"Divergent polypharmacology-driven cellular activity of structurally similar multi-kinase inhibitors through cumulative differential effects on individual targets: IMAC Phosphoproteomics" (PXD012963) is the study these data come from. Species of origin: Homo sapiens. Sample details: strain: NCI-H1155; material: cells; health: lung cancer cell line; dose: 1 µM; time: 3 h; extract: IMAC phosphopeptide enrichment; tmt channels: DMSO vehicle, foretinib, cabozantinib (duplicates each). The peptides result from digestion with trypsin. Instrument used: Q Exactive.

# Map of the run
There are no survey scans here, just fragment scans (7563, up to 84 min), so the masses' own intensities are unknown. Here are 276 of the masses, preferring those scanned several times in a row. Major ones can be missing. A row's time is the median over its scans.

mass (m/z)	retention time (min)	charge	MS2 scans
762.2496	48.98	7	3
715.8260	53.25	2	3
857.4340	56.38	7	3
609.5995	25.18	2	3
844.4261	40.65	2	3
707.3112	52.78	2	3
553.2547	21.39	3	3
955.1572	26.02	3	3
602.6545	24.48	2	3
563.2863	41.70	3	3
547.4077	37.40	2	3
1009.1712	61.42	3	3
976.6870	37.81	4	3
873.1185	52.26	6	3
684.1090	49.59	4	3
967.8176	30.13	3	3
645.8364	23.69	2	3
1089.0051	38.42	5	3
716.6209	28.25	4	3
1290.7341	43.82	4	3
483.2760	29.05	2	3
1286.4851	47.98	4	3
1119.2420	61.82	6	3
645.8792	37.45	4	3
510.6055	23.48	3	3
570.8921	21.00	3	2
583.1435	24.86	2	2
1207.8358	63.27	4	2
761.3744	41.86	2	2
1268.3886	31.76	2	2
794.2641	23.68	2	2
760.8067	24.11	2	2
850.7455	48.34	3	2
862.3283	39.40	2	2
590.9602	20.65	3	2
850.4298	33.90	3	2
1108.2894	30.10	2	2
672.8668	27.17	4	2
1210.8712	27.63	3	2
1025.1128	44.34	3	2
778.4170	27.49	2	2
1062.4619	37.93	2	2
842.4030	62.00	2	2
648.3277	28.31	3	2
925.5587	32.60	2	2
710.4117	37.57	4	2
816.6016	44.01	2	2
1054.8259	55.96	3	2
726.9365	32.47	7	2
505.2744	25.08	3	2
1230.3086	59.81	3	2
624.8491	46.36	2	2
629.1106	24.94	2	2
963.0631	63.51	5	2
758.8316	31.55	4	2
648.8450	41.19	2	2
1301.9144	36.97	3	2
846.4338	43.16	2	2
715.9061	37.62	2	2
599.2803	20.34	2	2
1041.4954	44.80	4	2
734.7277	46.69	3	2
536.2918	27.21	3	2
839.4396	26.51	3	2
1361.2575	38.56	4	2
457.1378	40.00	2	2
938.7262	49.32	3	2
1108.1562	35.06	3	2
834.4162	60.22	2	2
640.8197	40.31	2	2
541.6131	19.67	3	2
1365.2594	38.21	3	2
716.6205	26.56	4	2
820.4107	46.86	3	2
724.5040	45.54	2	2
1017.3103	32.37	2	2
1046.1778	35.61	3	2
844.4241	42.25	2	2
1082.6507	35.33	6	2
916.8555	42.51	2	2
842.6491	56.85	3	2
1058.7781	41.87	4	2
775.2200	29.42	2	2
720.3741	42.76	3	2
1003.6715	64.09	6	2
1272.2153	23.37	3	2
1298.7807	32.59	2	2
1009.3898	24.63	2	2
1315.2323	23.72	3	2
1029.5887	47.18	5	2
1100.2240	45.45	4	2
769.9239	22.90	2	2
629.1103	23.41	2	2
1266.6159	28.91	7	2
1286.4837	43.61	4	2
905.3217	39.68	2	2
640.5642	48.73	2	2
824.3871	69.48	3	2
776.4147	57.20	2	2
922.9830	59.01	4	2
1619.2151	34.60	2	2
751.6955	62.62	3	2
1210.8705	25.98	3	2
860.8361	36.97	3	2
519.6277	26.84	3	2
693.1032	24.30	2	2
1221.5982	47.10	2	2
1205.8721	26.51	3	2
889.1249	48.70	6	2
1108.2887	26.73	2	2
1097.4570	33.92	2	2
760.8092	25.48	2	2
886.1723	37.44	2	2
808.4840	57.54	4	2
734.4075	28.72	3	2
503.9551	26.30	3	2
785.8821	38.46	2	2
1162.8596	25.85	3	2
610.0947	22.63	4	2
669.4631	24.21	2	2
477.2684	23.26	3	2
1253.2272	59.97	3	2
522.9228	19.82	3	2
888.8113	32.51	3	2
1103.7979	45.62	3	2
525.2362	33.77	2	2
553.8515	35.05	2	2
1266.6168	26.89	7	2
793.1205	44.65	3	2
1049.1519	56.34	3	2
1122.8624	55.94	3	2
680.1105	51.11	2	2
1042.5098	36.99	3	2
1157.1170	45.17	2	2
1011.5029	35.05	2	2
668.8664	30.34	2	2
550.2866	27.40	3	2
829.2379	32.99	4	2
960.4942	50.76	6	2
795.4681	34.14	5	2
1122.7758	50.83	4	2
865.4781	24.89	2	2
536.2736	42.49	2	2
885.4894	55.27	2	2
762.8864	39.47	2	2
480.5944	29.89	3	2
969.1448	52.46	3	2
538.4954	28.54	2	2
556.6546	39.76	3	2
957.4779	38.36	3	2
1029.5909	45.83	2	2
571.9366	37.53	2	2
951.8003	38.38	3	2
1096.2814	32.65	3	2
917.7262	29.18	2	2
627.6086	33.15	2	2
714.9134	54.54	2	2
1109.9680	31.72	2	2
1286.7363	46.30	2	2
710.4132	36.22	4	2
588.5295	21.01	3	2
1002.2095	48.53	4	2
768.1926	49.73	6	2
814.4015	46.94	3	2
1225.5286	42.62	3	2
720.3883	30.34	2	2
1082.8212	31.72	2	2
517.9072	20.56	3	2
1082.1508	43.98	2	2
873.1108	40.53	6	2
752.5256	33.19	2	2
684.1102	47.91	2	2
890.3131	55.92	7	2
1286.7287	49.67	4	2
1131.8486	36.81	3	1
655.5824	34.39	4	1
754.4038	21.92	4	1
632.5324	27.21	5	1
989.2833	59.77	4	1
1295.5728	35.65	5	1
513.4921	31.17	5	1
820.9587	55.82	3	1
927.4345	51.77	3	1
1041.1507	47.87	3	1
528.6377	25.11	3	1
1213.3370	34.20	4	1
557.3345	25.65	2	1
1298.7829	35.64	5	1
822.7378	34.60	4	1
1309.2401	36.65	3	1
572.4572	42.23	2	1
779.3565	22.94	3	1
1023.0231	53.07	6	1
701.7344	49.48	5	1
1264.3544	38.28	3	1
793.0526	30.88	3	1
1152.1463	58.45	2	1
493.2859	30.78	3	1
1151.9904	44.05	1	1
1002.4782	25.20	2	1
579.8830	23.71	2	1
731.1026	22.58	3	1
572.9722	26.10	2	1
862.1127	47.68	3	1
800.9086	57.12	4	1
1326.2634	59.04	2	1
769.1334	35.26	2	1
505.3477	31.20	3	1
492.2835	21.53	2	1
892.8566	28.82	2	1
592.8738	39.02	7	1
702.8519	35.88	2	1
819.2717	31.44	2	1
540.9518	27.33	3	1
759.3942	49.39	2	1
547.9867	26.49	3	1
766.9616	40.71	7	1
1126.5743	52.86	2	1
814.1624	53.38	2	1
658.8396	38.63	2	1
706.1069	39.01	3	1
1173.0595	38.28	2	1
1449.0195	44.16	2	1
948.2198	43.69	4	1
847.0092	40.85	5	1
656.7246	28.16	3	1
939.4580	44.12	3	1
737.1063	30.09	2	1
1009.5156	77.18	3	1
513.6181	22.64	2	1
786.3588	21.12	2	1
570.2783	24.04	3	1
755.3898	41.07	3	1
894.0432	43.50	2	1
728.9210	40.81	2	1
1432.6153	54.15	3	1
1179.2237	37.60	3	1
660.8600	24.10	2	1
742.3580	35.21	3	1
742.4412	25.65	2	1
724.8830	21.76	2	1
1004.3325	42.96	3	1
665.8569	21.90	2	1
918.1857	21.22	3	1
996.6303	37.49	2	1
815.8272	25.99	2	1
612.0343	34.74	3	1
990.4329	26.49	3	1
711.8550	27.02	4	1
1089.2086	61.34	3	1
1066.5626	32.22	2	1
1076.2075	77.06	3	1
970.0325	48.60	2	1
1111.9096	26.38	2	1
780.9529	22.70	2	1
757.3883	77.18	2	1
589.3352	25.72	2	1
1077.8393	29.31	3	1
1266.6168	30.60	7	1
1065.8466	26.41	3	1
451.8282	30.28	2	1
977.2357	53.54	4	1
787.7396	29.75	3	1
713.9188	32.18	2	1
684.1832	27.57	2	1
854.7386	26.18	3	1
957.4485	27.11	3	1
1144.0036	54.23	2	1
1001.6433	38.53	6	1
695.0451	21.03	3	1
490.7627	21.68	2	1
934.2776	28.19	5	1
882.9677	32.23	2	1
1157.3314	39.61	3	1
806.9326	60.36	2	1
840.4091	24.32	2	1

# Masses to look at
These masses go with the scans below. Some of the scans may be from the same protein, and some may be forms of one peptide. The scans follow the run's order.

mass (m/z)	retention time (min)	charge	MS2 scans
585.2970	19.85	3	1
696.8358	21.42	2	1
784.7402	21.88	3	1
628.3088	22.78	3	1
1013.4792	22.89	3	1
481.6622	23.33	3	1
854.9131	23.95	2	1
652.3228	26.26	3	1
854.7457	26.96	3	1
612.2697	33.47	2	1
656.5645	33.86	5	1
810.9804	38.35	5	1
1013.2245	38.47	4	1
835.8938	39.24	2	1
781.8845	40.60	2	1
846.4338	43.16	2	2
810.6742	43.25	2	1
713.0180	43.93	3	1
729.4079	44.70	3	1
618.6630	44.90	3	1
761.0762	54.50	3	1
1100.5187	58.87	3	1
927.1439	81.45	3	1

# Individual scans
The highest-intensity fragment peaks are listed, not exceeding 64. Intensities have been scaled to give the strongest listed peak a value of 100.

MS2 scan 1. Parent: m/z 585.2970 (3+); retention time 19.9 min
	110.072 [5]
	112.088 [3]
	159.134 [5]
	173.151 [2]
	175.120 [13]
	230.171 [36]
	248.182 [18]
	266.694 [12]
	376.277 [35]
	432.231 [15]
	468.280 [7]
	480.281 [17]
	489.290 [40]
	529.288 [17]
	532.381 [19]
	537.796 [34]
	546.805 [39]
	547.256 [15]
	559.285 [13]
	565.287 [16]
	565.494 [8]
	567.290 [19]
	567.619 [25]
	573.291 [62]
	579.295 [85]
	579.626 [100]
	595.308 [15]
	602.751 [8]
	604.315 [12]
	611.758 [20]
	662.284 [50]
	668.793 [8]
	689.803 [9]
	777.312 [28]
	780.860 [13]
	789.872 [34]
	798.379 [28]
Proposed peptide: (tmt)-SDDDDRSSDRK(tmt)
Posterior probability: 99%
Ions assigned:
579.626	prec-NH3³⁺
579.295	prec-H2O³⁺
662.284	b4
489.290	y6²⁺
546.805	y7²⁺
230.171	tag ion
376.277	y1
537.796	y7-H2O²⁺
777.312	b5
611.758	b9²⁺
532.381	y2
480.281	y6-H2O²⁺
432.231	b2
547.256	b3
595.308	y8-H2O²⁺
604.315	y8²⁺
266.694	y2²⁺
689.803	b10²⁺
602.751	b9-H2O²⁺
112.088	immonium R-NH3

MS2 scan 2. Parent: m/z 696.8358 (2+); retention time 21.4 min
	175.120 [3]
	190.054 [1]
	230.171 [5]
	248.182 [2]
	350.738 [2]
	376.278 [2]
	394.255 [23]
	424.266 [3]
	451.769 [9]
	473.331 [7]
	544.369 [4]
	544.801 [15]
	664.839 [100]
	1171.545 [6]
Proposed peptide: (ac)-M(ox)DADDSRAPK(tmt)
Posterior probability: 99%
Ions assigned:
664.839	prec-CH4SO²⁺
394.255	y5²⁺
544.801	y8²⁺
451.769	y6²⁺
473.331	y2
230.171	tag ion
544.369	y3
376.278	y1
190.054	b1

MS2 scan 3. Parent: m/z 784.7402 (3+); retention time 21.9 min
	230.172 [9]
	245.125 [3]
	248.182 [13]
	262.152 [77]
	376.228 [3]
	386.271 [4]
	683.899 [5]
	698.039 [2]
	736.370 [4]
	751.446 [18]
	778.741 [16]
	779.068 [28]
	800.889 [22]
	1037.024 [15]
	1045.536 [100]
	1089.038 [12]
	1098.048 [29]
Proposed peptide: (tmt)-RLHDEK(tmt)EETAGSYDSR via the M+1 peak
Posterior probability: 90%
Ions assigned:
1045.536	b14²⁺
262.152	y2
800.889	y12²⁺
751.446	b4
1037.024	b14-NH3²⁺
230.172	tag ion
683.899	b7²⁺
736.370	y11²⁺
386.271	b1
376.228	b4²⁺
245.125	y2-NH3

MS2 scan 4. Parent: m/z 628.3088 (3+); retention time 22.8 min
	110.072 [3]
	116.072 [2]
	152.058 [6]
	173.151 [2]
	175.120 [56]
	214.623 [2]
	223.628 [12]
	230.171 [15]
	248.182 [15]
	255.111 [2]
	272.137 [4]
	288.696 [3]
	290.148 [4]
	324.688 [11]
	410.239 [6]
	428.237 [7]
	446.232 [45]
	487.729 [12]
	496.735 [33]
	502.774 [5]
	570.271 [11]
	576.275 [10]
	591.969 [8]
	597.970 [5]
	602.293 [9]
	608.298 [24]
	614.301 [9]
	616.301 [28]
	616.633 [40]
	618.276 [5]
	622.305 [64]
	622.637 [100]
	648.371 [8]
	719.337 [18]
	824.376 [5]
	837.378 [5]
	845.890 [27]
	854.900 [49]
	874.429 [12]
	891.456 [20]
Proposed peptide: (tmt)-FRDQDLASC(cam)DRDR
Posterior probability: 99%
Ions assigned:
622.637	prec-NH3³⁺
622.305	prec-H2O³⁺
175.120	y1
854.900	b12²⁺
446.232	b5²⁺
496.735	y8²⁺
845.890	b12-H2O²⁺
891.456	b5
719.337	b10²⁺
230.171	tag ion
223.628	y3²⁺
487.729	y8-H2O²⁺
874.429	b5-NH3
324.688	b3²⁺
648.371	b3
428.237	y3-H2O
502.774	b6²⁺
618.276	y10²⁺
290.148	y2
272.137	y2-H2O
214.623	y3-H2O²⁺

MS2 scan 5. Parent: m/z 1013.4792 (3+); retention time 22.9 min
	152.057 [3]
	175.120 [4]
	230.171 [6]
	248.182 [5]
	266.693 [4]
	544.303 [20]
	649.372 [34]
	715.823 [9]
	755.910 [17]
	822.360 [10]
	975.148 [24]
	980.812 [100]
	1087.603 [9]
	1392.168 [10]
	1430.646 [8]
Proposed peptide: (tmt)-RSEAC(cam)PC(cam)QPDSGS(ph)PLPAEEEK(tmt)R
Posterior probability: 50%
Not ruled out: (tmt)-RSEAC(cam)PC(cam)QPDS(ph)GSPLPAEEEK(tmt)R (10%); something unlisted (40%)
The peaks do not settle the modification site.
Ions assigned for the leading candidate:
980.812	prec-H3PO4³⁺
649.372	y9²⁺
544.303	y7²⁺
755.910	y12-H3PO4²⁺
822.360	b13-H3PO4²⁺
715.823	b10²⁺
1087.603	y7
1430.646	b10
230.171	tag ion
175.120	y1
266.693	y2²⁺

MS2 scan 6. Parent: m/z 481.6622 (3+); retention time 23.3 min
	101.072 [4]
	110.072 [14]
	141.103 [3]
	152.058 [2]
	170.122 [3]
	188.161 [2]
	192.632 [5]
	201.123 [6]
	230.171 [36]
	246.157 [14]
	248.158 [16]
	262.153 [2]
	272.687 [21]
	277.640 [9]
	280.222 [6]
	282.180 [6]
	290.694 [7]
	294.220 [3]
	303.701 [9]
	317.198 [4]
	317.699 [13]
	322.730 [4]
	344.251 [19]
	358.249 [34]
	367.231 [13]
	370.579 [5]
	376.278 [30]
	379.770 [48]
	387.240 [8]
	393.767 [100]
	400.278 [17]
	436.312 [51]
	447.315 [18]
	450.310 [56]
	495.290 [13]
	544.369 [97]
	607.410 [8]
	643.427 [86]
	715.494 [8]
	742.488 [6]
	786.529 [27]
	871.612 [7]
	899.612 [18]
Proposed peptide: (tmt)-K(tmt)GAAIPAK(tmt)
Posterior probability: 99%
Ions assigned:
393.767	b4²⁺
544.369	y3
450.310	b5²⁺
230.171	tag ion
358.249	b3²⁺
376.278	y1
786.529	b4
272.687	y3²⁺
447.315	y2
899.612	b5
715.494	b3
871.612	a5
282.180	int. AIP
322.730	b2²⁺
294.220	b1²⁺

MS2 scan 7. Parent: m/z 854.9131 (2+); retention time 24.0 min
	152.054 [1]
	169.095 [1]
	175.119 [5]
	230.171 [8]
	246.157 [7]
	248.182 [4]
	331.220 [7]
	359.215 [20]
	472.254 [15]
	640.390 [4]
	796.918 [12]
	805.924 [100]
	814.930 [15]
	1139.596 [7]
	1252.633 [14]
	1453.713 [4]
Proposed peptide: (tmt)-EPAITSQNS(ph)PEAR
Posterior probability: 75%
Not ruled out: (tmt)-EPAITS(ph)QNSPEAR (10%); something unlisted (15%)
The peaks do not settle the modification site.
Ions assigned for the leading candidate:
805.924	prec-H3PO4²⁺
359.215	b1
472.254	y4
1252.633	y12-H3PO4
230.171	tag ion
246.157	y2
1139.596	b9-H3PO4
331.220	a1
175.119	y1
640.390	b4

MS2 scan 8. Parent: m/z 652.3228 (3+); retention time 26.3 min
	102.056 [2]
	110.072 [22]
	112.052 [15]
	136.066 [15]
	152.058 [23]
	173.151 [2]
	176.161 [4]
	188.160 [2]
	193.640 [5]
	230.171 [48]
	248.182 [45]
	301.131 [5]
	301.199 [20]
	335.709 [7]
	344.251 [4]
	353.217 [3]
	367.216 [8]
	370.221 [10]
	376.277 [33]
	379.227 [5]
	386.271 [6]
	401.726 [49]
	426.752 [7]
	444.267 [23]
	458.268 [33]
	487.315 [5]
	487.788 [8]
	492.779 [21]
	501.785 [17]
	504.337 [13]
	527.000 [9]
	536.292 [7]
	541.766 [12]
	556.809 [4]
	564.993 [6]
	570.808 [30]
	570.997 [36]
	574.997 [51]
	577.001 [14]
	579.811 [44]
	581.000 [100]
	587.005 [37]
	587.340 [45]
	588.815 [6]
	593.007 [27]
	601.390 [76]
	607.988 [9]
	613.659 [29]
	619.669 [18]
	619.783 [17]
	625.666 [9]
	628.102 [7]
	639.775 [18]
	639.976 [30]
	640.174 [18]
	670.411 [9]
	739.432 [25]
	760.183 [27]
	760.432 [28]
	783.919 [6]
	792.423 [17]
Proposed peptide: (tmt)-RYPSS(ph)ISSS(ph)PQK(tmt)
Posterior probability: 95%
Ions assigned:
601.390	y3
401.726	b5-H3PO4²⁺
230.171	tag ion
376.277	y1
458.268	b6-H3PO4²⁺
301.199	y3²⁺
619.669	prec-H3PO4³⁺
501.785	b7-H3PO4²⁺
504.337	y2
541.766	b7-H2O²⁺
670.411	y4-H3PO4
367.216	b4²⁺
335.709	y4-H3PO4²⁺
386.271	b1
379.227	y5-H3PO4²⁺
487.315	y2-NH3
193.640	b1²⁺

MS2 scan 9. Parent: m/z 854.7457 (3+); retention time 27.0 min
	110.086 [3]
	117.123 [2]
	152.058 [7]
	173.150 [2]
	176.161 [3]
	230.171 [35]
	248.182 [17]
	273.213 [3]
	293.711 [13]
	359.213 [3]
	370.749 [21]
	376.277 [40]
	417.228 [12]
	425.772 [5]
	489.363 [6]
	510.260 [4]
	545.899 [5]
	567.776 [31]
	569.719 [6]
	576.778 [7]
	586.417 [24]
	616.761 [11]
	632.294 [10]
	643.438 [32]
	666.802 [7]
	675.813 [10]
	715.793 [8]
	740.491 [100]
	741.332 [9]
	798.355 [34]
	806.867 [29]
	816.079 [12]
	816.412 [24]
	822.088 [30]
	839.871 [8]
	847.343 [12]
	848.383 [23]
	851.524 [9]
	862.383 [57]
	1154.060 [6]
Proposed peptide: (tmt)-YRSQS(ph)GEDESMNQPGPIK(tmt) via the M+1 peak
Posterior probability: 75%
Not ruled out: (tmt)-YRS(ph)QSGEDESMNQPGPIK(tmt) via the M+1 peak (20%)
The peaks do not settle the modification site.
Ions assigned for the leading candidate:
740.491	y5
862.383	b13-H3PO4²⁺
376.277	y1
230.171	tag ion
798.355	b12-H3PO4²⁺
643.438	y4
567.776	b8-H3PO4²⁺
586.417	y3
370.749	y5²⁺
293.711	y3²⁺
417.228	b5-H3PO4²⁺
847.343	b12²⁺
616.761	b8²⁺
675.813	b10-H3PO4²⁺
632.294	b9-H3PO4²⁺
741.332	b11-H3PO4²⁺
851.524	y6-NH3
715.793	b10-H2O²⁺
489.363	y2
510.260	b7-H3PO4²⁺

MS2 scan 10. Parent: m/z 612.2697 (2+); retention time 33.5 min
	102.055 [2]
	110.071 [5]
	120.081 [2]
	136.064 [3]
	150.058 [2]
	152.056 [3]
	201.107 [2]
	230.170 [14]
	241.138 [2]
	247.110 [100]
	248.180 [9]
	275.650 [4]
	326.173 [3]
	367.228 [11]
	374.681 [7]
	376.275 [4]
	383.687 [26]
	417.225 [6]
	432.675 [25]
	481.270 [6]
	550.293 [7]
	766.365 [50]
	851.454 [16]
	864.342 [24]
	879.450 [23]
Proposed peptide: (tmt)-HNS(ph)TDLPM
Posterior probability: 98%
Ions assigned:
247.110	y2
766.365	b5-H3PO4
383.687	b5-H3PO4²⁺
432.675	b5²⁺
864.342	b5
879.450	b6-H3PO4
230.170	tag ion
367.228	b1
550.293	b3-H3PO4
481.270	b2
110.071	immonium H
326.173	b4-H3PO4²⁺
150.058	y1

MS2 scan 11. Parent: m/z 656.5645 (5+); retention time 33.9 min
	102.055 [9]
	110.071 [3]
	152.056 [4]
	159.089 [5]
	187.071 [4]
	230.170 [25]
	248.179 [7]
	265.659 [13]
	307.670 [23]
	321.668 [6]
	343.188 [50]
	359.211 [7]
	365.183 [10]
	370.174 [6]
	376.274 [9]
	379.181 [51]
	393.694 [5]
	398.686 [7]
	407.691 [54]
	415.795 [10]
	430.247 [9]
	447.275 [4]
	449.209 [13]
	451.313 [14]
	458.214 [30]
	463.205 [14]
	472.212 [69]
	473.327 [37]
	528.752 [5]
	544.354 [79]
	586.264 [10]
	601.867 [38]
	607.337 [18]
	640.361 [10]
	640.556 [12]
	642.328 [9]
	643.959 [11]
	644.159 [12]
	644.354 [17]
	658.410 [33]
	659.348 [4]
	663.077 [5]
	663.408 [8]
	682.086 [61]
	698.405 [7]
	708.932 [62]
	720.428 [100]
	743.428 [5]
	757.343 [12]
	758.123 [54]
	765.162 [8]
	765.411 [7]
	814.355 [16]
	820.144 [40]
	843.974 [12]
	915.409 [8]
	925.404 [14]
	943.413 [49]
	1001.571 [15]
Proposed peptide: (tmt)-EAM(ox)EDGEIDGNK(tmt)VTLDWAK(tmt)PK(tmt)
Posterior probability: 99%
Ions assigned:
720.428	y13³⁺
544.354	y5²⁺
708.932	y8²⁺
682.086	y12³⁺
758.123	y14³⁺
943.413	b7-CH4SO
820.144	y16³⁺
601.867	y6²⁺
473.327	y2
658.410	y7²⁺
230.170	tag ion
644.354	int. DGNK(tmt)
451.313	y4²⁺
415.795	y3²⁺
376.274	y1
642.328	b4-CH4SO
430.247	b2
102.055	immonium E
663.408	y11³⁺ M+1
359.211	b1
159.089	immonium W
663.077	y11³⁺
187.071	int. GE

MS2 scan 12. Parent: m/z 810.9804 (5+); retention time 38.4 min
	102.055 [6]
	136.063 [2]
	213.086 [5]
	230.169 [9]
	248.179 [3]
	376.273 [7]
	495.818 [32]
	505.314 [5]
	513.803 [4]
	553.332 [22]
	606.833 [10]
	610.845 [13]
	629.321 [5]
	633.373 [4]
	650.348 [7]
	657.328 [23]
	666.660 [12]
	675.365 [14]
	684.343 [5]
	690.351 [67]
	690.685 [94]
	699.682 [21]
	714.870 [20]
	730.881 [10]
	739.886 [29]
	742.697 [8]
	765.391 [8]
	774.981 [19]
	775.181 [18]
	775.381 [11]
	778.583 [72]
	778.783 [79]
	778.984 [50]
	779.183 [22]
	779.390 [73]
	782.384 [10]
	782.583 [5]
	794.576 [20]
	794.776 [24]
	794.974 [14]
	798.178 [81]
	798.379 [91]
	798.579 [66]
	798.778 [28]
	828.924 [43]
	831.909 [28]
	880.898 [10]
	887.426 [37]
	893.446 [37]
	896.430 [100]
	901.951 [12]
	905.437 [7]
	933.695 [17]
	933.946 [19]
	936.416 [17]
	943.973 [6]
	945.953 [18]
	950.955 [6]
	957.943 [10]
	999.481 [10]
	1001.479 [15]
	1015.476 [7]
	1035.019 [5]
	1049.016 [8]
Proposed peptide: (tmt)-YEK(tmt)FGESEEVEM(ox)EVES(ph)DEEDDK(tmt)QEK(tmt) via the M+1 peak
Posterior probability: 99%
Ions assigned:
896.430	y11-H3PO4²⁺
779.390	b9²⁺
828.924	b10²⁺
893.446	b11²⁺
495.818	y4²⁺
739.886	y8²⁺
831.909	y10-H3PO4²⁺
553.332	y5²⁺
714.870	b8²⁺
936.416	y11-H2O²⁺
675.365	y7²⁺
610.845	y6²⁺
606.833	b6²⁺
730.881	y8-H2O²⁺
880.898	y10²⁺
230.169	tag ion
376.273	y1
650.348	b7²⁺
102.055	immonium E
505.314	y2
513.803	b4²⁺
633.373	y3

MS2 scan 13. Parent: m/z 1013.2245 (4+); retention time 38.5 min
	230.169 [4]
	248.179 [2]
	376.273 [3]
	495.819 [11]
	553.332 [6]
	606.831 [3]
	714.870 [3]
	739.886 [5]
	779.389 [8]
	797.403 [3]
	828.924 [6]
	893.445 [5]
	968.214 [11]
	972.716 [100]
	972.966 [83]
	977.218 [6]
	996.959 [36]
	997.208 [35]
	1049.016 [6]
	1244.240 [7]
Proposed peptide: (tmt)-YEK(tmt)FGESEEVEM(ox)EVES(ph)DEEDDK(tmt)QEK(tmt)
Posterior probability: 90%
Ions assigned:
495.819	y4²⁺
779.389	b9²⁺
553.332	y5²⁺
828.924	b10²⁺
739.886	y8²⁺
893.445	b11²⁺
230.169	tag ion
606.831	b6²⁺
797.403	y9²⁺
376.273	y1
714.870	b8²⁺

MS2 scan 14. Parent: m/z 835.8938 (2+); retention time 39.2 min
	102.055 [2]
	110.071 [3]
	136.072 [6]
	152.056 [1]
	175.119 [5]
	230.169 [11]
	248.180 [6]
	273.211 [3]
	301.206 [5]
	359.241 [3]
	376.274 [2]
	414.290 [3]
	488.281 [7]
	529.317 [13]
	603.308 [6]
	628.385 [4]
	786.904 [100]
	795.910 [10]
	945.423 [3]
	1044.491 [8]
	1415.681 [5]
Proposed peptide: (tmt)-ALDVS(ph)ASDDEIAR
Posterior probability: 55%
Not ruled out: (tmt)-ALDVSAS(ph)DDEIAR (40%)
The peaks do not settle the modification site.
Ions assigned for the leading candidate:
786.904	prec-H3PO4²⁺
529.317	b3
230.169	tag ion
1044.491	y10-H3PO4
488.281	y4
603.308	y5
175.119	y1
301.206	b1
628.385	b4
945.423	y9-H3PO4
359.241	y3
414.290	b2
273.211	a1
102.055	immonium E

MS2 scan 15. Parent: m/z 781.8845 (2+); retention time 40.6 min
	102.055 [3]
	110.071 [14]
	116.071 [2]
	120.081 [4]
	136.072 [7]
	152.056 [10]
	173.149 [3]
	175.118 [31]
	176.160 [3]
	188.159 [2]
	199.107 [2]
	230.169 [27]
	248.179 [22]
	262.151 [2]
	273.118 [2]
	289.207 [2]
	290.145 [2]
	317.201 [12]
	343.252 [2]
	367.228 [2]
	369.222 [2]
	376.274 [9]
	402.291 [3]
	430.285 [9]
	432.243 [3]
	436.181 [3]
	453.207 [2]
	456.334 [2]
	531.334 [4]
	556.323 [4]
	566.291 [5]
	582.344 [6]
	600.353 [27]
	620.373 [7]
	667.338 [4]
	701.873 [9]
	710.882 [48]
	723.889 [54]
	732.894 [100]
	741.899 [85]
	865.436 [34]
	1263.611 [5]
Proposed peptide: (tmt)-SITS(ph)PTTLYDR
Posterior probability: 99%
Ions assigned:
732.894	prec-H3PO4²⁺
865.436	y7
175.118	y1
600.353	b4-H3PO4
230.169	tag ion
317.201	b1
430.285	b2
566.291	y4
667.338	y5
531.334	b3
402.291	a2
436.181	y3-NH3
453.207	y3
289.207	a1
273.118	y2-NH3
290.145	y2
199.107	int. PT

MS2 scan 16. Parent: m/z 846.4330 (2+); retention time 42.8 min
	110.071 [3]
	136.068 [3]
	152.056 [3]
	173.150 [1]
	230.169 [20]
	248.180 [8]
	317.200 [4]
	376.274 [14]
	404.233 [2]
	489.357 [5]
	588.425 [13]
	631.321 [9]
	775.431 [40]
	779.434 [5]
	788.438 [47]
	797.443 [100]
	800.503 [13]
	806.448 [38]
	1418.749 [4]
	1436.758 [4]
Proposed peptide: (tmt)-SSGTS(ph)YPDVLK(tmt)
Posterior probability: 55%
Not ruled out: (tmt)-SSGT(ph)SYPDVLK(tmt) (40%)
The peaks do not settle the modification site.
Ions assigned for the leading candidate:
797.443	prec-H3PO4²⁺
230.169	tag ion
376.274	y1
800.503	y5
588.425	y3
631.321	b5-H3PO4
489.357	y2
317.200	b1
404.233	b2

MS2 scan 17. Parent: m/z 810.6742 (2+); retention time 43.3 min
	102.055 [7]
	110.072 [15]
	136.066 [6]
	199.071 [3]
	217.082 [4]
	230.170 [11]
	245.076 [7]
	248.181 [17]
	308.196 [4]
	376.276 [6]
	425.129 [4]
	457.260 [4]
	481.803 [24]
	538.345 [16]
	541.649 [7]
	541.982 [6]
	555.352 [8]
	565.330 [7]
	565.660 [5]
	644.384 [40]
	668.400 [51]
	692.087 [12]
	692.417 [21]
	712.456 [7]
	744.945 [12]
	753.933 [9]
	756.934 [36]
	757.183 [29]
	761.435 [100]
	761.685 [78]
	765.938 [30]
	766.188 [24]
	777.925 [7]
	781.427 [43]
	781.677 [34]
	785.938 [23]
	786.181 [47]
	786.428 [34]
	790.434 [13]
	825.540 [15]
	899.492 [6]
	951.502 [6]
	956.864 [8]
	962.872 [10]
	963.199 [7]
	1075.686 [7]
Proposed peptide: none found

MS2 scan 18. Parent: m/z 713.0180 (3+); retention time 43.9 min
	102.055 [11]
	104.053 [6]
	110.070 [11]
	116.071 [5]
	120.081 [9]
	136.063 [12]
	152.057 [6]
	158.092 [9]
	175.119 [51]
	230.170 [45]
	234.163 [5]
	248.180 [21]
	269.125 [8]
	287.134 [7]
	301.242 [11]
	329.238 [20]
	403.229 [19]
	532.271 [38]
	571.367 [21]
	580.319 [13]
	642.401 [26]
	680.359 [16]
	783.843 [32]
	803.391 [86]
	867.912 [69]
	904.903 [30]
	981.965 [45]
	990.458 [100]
Proposed peptide: (tmt)-VLEAMTERAEMDEVER
Posterior probability: 99%
Ions assigned:
803.391	b12²⁺
867.912	b13²⁺
175.119	y1
981.965	b15²⁺
230.170	tag ion
532.271	y4
783.843	y13²⁺
904.903	y15²⁺
642.401	b4
571.367	b3
329.238	b1
403.229	y3
680.359	b10²⁺
580.319	b8²⁺
102.055	immonium E
301.242	a1
158.092	y1-NH3
287.134	y2-NH3
104.053	immonium M

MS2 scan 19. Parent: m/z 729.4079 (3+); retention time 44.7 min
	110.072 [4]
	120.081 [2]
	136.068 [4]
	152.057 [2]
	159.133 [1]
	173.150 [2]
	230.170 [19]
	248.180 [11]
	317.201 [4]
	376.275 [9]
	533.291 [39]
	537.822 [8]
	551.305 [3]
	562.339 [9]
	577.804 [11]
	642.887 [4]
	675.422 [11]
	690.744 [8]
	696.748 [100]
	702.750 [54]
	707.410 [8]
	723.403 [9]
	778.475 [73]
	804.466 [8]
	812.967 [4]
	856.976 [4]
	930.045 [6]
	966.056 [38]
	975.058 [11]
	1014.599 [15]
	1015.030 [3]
Proposed peptide: (tmt)-SFS(ph)PK(tmt)SPLELGEK(tmt)
Posterior probability: 85%
Not ruled out: (tmt)-SFSPK(tmt)S(ph)PLELGEK(tmt) (10%)
The peaks do not settle the modification site.
Ions assigned for the leading candidate:
696.748	prec-H3PO4³⁺
778.475	y10²⁺
533.291	b3-H3PO4
230.170	tag ion
1014.599	y7
675.422	y4
577.804	b6-H2O²⁺
562.339	y3
723.403	prec-H2O³⁺
376.275	y1
707.410	b9-H3PO4²⁺
537.822	b6-H3PO4²⁺
804.466	y5
642.887	b8-H3PO4²⁺
856.976	b12-H3PO4²⁺
317.201	b1
120.081	immonium F

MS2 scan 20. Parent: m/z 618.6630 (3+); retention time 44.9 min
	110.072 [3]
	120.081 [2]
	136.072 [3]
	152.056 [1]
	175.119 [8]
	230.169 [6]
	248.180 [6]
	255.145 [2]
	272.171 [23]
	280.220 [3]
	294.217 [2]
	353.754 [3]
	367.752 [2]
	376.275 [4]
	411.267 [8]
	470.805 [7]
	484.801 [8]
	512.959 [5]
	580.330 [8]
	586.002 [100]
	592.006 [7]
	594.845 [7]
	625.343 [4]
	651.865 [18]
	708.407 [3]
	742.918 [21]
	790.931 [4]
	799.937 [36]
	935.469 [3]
Proposed peptide: (tmt)-K(tmt)FSFYGNLS(ph)PR
Posterior probability: 99%
Ions assigned:
586.002	prec-H3PO4³⁺
272.171	y2
742.918	b9-H3PO4²⁺
651.865	b7²⁺
411.267	b3²⁺
484.801	b4²⁺
175.119	y1
594.845	b6²⁺
230.169	tag ion
625.343	y6-H3PO4
708.407	b8²⁺
935.469	y8-H3PO4
294.217	b1²⁺
367.752	b2²⁺
255.145	y2-NH3
120.081	immonium F

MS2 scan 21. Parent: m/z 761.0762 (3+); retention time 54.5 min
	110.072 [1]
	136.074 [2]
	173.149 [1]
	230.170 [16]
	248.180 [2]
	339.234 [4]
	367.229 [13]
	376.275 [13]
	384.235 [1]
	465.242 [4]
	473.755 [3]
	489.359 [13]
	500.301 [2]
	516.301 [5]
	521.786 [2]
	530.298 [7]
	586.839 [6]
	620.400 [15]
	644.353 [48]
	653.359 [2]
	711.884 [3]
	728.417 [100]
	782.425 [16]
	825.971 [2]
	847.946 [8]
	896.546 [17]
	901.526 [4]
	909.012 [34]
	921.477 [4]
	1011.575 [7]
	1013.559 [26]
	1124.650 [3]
Proposed peptide: (tmt)-HPS(ph)REQLIDYLMLK(tmt)
Posterior probability: 99%
Ions assigned:
728.417	prec-H3PO4³⁺
644.353	b9-H3PO4²⁺
909.012	y13-H3PO4²⁺
896.546	y5
782.425	b11-H3PO4²⁺
230.170	tag ion
620.400	y3
367.229	b1
376.275	y1
489.359	y2
847.946	b12-H3PO4²⁺
530.298	b7-H3PO4²⁺
1011.575	y6
586.839	b8-H3PO4²⁺
339.234	a1
473.755	b6-H3PO4²⁺
1124.650	y7
825.971	y11²⁺
136.074	immonium Y
110.072	immonium H

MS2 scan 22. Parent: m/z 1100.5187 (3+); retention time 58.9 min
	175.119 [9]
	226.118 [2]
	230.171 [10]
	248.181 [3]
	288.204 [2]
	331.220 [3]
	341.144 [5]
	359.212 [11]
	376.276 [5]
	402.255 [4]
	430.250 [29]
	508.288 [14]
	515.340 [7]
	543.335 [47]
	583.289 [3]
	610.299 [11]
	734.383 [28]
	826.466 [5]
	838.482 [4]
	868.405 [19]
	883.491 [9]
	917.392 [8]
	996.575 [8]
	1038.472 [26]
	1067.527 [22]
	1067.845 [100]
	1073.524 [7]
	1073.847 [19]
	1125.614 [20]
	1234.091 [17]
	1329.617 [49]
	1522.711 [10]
Proposed peptide: (tmt)-EALPWGLEPQDVQSSDEMRS(ph)PEGYLR via the M+1 peak
Posterior probability: 98%
Ions assigned:
1329.617	y23-H3PO4²⁺
543.335	b3
430.250	b2
734.383	y6
1038.472	y18-H3PO4²⁺
1067.527	prec-H3PO4³⁺
1125.614	b8
868.405	y15-H3PO4²⁺
1234.091	b20-H3PO4²⁺
508.288	y4
610.299	y10-H3PO4²⁺
359.212	b1
230.171	tag ion
175.119	y1
883.491	b6
996.575	b7
917.392	y15²⁺
515.340	a3
826.466	b5
341.144	int. PQD
402.255	a2
583.289	int. PWGLE
331.220	a1
288.204	y2
226.118	int. PQ

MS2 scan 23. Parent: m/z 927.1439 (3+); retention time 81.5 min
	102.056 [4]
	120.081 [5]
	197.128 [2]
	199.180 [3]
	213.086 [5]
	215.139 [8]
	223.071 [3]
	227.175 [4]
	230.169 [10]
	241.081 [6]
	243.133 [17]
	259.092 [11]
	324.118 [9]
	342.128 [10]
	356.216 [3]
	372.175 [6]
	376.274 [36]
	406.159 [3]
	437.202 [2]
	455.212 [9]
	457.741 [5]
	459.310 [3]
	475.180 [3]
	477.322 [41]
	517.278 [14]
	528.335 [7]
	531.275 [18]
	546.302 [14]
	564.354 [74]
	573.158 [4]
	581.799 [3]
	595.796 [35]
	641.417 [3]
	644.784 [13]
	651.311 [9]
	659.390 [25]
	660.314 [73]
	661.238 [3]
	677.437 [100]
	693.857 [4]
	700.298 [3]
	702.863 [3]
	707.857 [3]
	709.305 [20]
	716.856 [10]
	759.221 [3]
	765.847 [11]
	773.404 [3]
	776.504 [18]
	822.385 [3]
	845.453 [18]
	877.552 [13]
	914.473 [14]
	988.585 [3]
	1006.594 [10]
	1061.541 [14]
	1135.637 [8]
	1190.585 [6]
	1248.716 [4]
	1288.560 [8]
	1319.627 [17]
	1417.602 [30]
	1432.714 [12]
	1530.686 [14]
Proposed peptide: (tmt)-TSQIGES(ph)FEEILEETVISTK(tmt) via the M+1 peak
Posterior probability: 99%
Ions assigned:
677.437	y4
564.354	y3
477.322	y2
376.274	y1
1417.602	b10
659.390	b4
845.453	b6
776.504	y5
243.133	int. EI
1319.627	b10-H3PO4
1061.541	b8-H3PO4
1530.686	b11
546.302	b3
914.473	b7-H3PO4
877.552	y6
1432.714	b11-H3PO4
259.092	int. EE
230.169	tag ion
1006.594	y7
1288.560	b9
1135.637	y8
215.139	int. EI-CO
372.175	int. EEI
241.081	int. EE-H2O
1190.585	b9-H3PO4
120.081	immonium F
227.175	int. IL
1248.716	y9
102.056	immonium E
573.158	int. ES(ph)FE
459.310	y2-H2O
356.216	int. EIL
406.159	int. FEE
988.585	y7-H2O
199.180	int. IL-CO

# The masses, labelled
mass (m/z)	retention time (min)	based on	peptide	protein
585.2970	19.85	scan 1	(tmt)-SDDDDRSSDRK(tmt)	NCBP1
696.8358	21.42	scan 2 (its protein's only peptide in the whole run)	(ac)-M(ox)DADDSRAPK(tmt)	PFKP (rests on one peptide)
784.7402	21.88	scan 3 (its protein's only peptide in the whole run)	(tmt)-RLHDEK(tmt)EETAGSYDSR via the M+1 peak	DIAPH1 (rests on one peptide)
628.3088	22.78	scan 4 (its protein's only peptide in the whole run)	(tmt)-FRDQDLASC(cam)DRDR	LUC7L2 (rests on one peptide)
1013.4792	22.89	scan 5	(tmt)-RSEAC(cam)PC(cam)QPDSGS(ph)PLPAEEEK(tmt)R (uncertain)	SCRIB, if the peptide is right
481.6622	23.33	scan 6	(tmt)-K(tmt)GAAIPAK(tmt)	NCL
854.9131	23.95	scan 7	(tmt)-EPAITSQNS(ph)PEAR (site uncertain)	TCEA1
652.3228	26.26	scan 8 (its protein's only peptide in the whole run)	(tmt)-RYPSS(ph)ISSS(ph)PQK(tmt)	UBAP2L (rests on one peptide)
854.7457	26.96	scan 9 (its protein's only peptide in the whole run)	(tmt)-YRSQS(ph)GEDESMNQPGPIK(tmt) via the M+1 peak (site uncertain)	PEX1 (rests on one peptide)
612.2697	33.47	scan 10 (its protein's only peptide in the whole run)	(tmt)-HNS(ph)TDLPM	FRS2 (rests on one peptide)
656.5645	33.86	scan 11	(tmt)-EAM(ox)EDGEIDGNK(tmt)VTLDWAK(tmt)PK(tmt)	NCL
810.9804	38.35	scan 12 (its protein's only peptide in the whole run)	(tmt)-YEK(tmt)FGESEEVEM(ox)EVES(ph)DEEDDK(tmt)QEK(tmt) via the M+1 peak	SF3A1 (rests on one peptide)
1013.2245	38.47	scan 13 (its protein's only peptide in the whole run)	(tmt)-YEK(tmt)FGESEEVEM(ox)EVES(ph)DEEDDK(tmt)QEK(tmt)	SF3A1 (rests on one peptide)
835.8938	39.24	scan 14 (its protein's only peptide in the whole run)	(tmt)-ALDVS(ph)ASDDEIAR (site uncertain)	APEH (rests on one peptide)
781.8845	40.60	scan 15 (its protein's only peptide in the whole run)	(tmt)-SITS(ph)PTTLYDR	RBL2 (rests on one peptide)
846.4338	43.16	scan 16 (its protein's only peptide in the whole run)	(tmt)-SSGTS(ph)YPDVLK(tmt) (site uncertain)	PRSS1 of Bos taurus, a contaminant (rests on one peptide)
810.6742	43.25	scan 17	unknown	-
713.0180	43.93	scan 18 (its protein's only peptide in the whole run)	(tmt)-VLEAMTERAEMDEVER	DIAPH1 (rests on one peptide)
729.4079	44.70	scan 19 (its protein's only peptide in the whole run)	(tmt)-SFS(ph)PK(tmt)SPLELGEK(tmt) (site uncertain)	NAB2 (rests on one peptide)
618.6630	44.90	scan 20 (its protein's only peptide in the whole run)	(tmt)-K(tmt)FSFYGNLS(ph)PR	SIPA1L2 (rests on one peptide)
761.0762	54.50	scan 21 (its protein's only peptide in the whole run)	(tmt)-HPS(ph)REQLIDYLMLK(tmt)	ERBIN (rests on one peptide)
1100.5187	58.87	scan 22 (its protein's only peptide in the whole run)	(tmt)-EALPWGLEPQDVQSSDEMRS(ph)PEGYLR via the M+1 peak	ZNF768 (rests on one peptide)
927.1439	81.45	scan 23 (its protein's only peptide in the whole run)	(tmt)-TSQIGES(ph)FEEILEETVISTK(tmt) via the M+1 peak	INA (rests on one peptide)

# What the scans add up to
- Scans 3 and 18: 2 peptides of Protein diaphanous homolog 1 (DIAPH1, O60610). These scans cover residues 197-212 and 279-294 of its 1272 residues.
- Scans 6 and 11: 2 peptides of Nucleolin (NCL, P19338). These scans cover residues 125-132 and 628-648 of its 710 residues.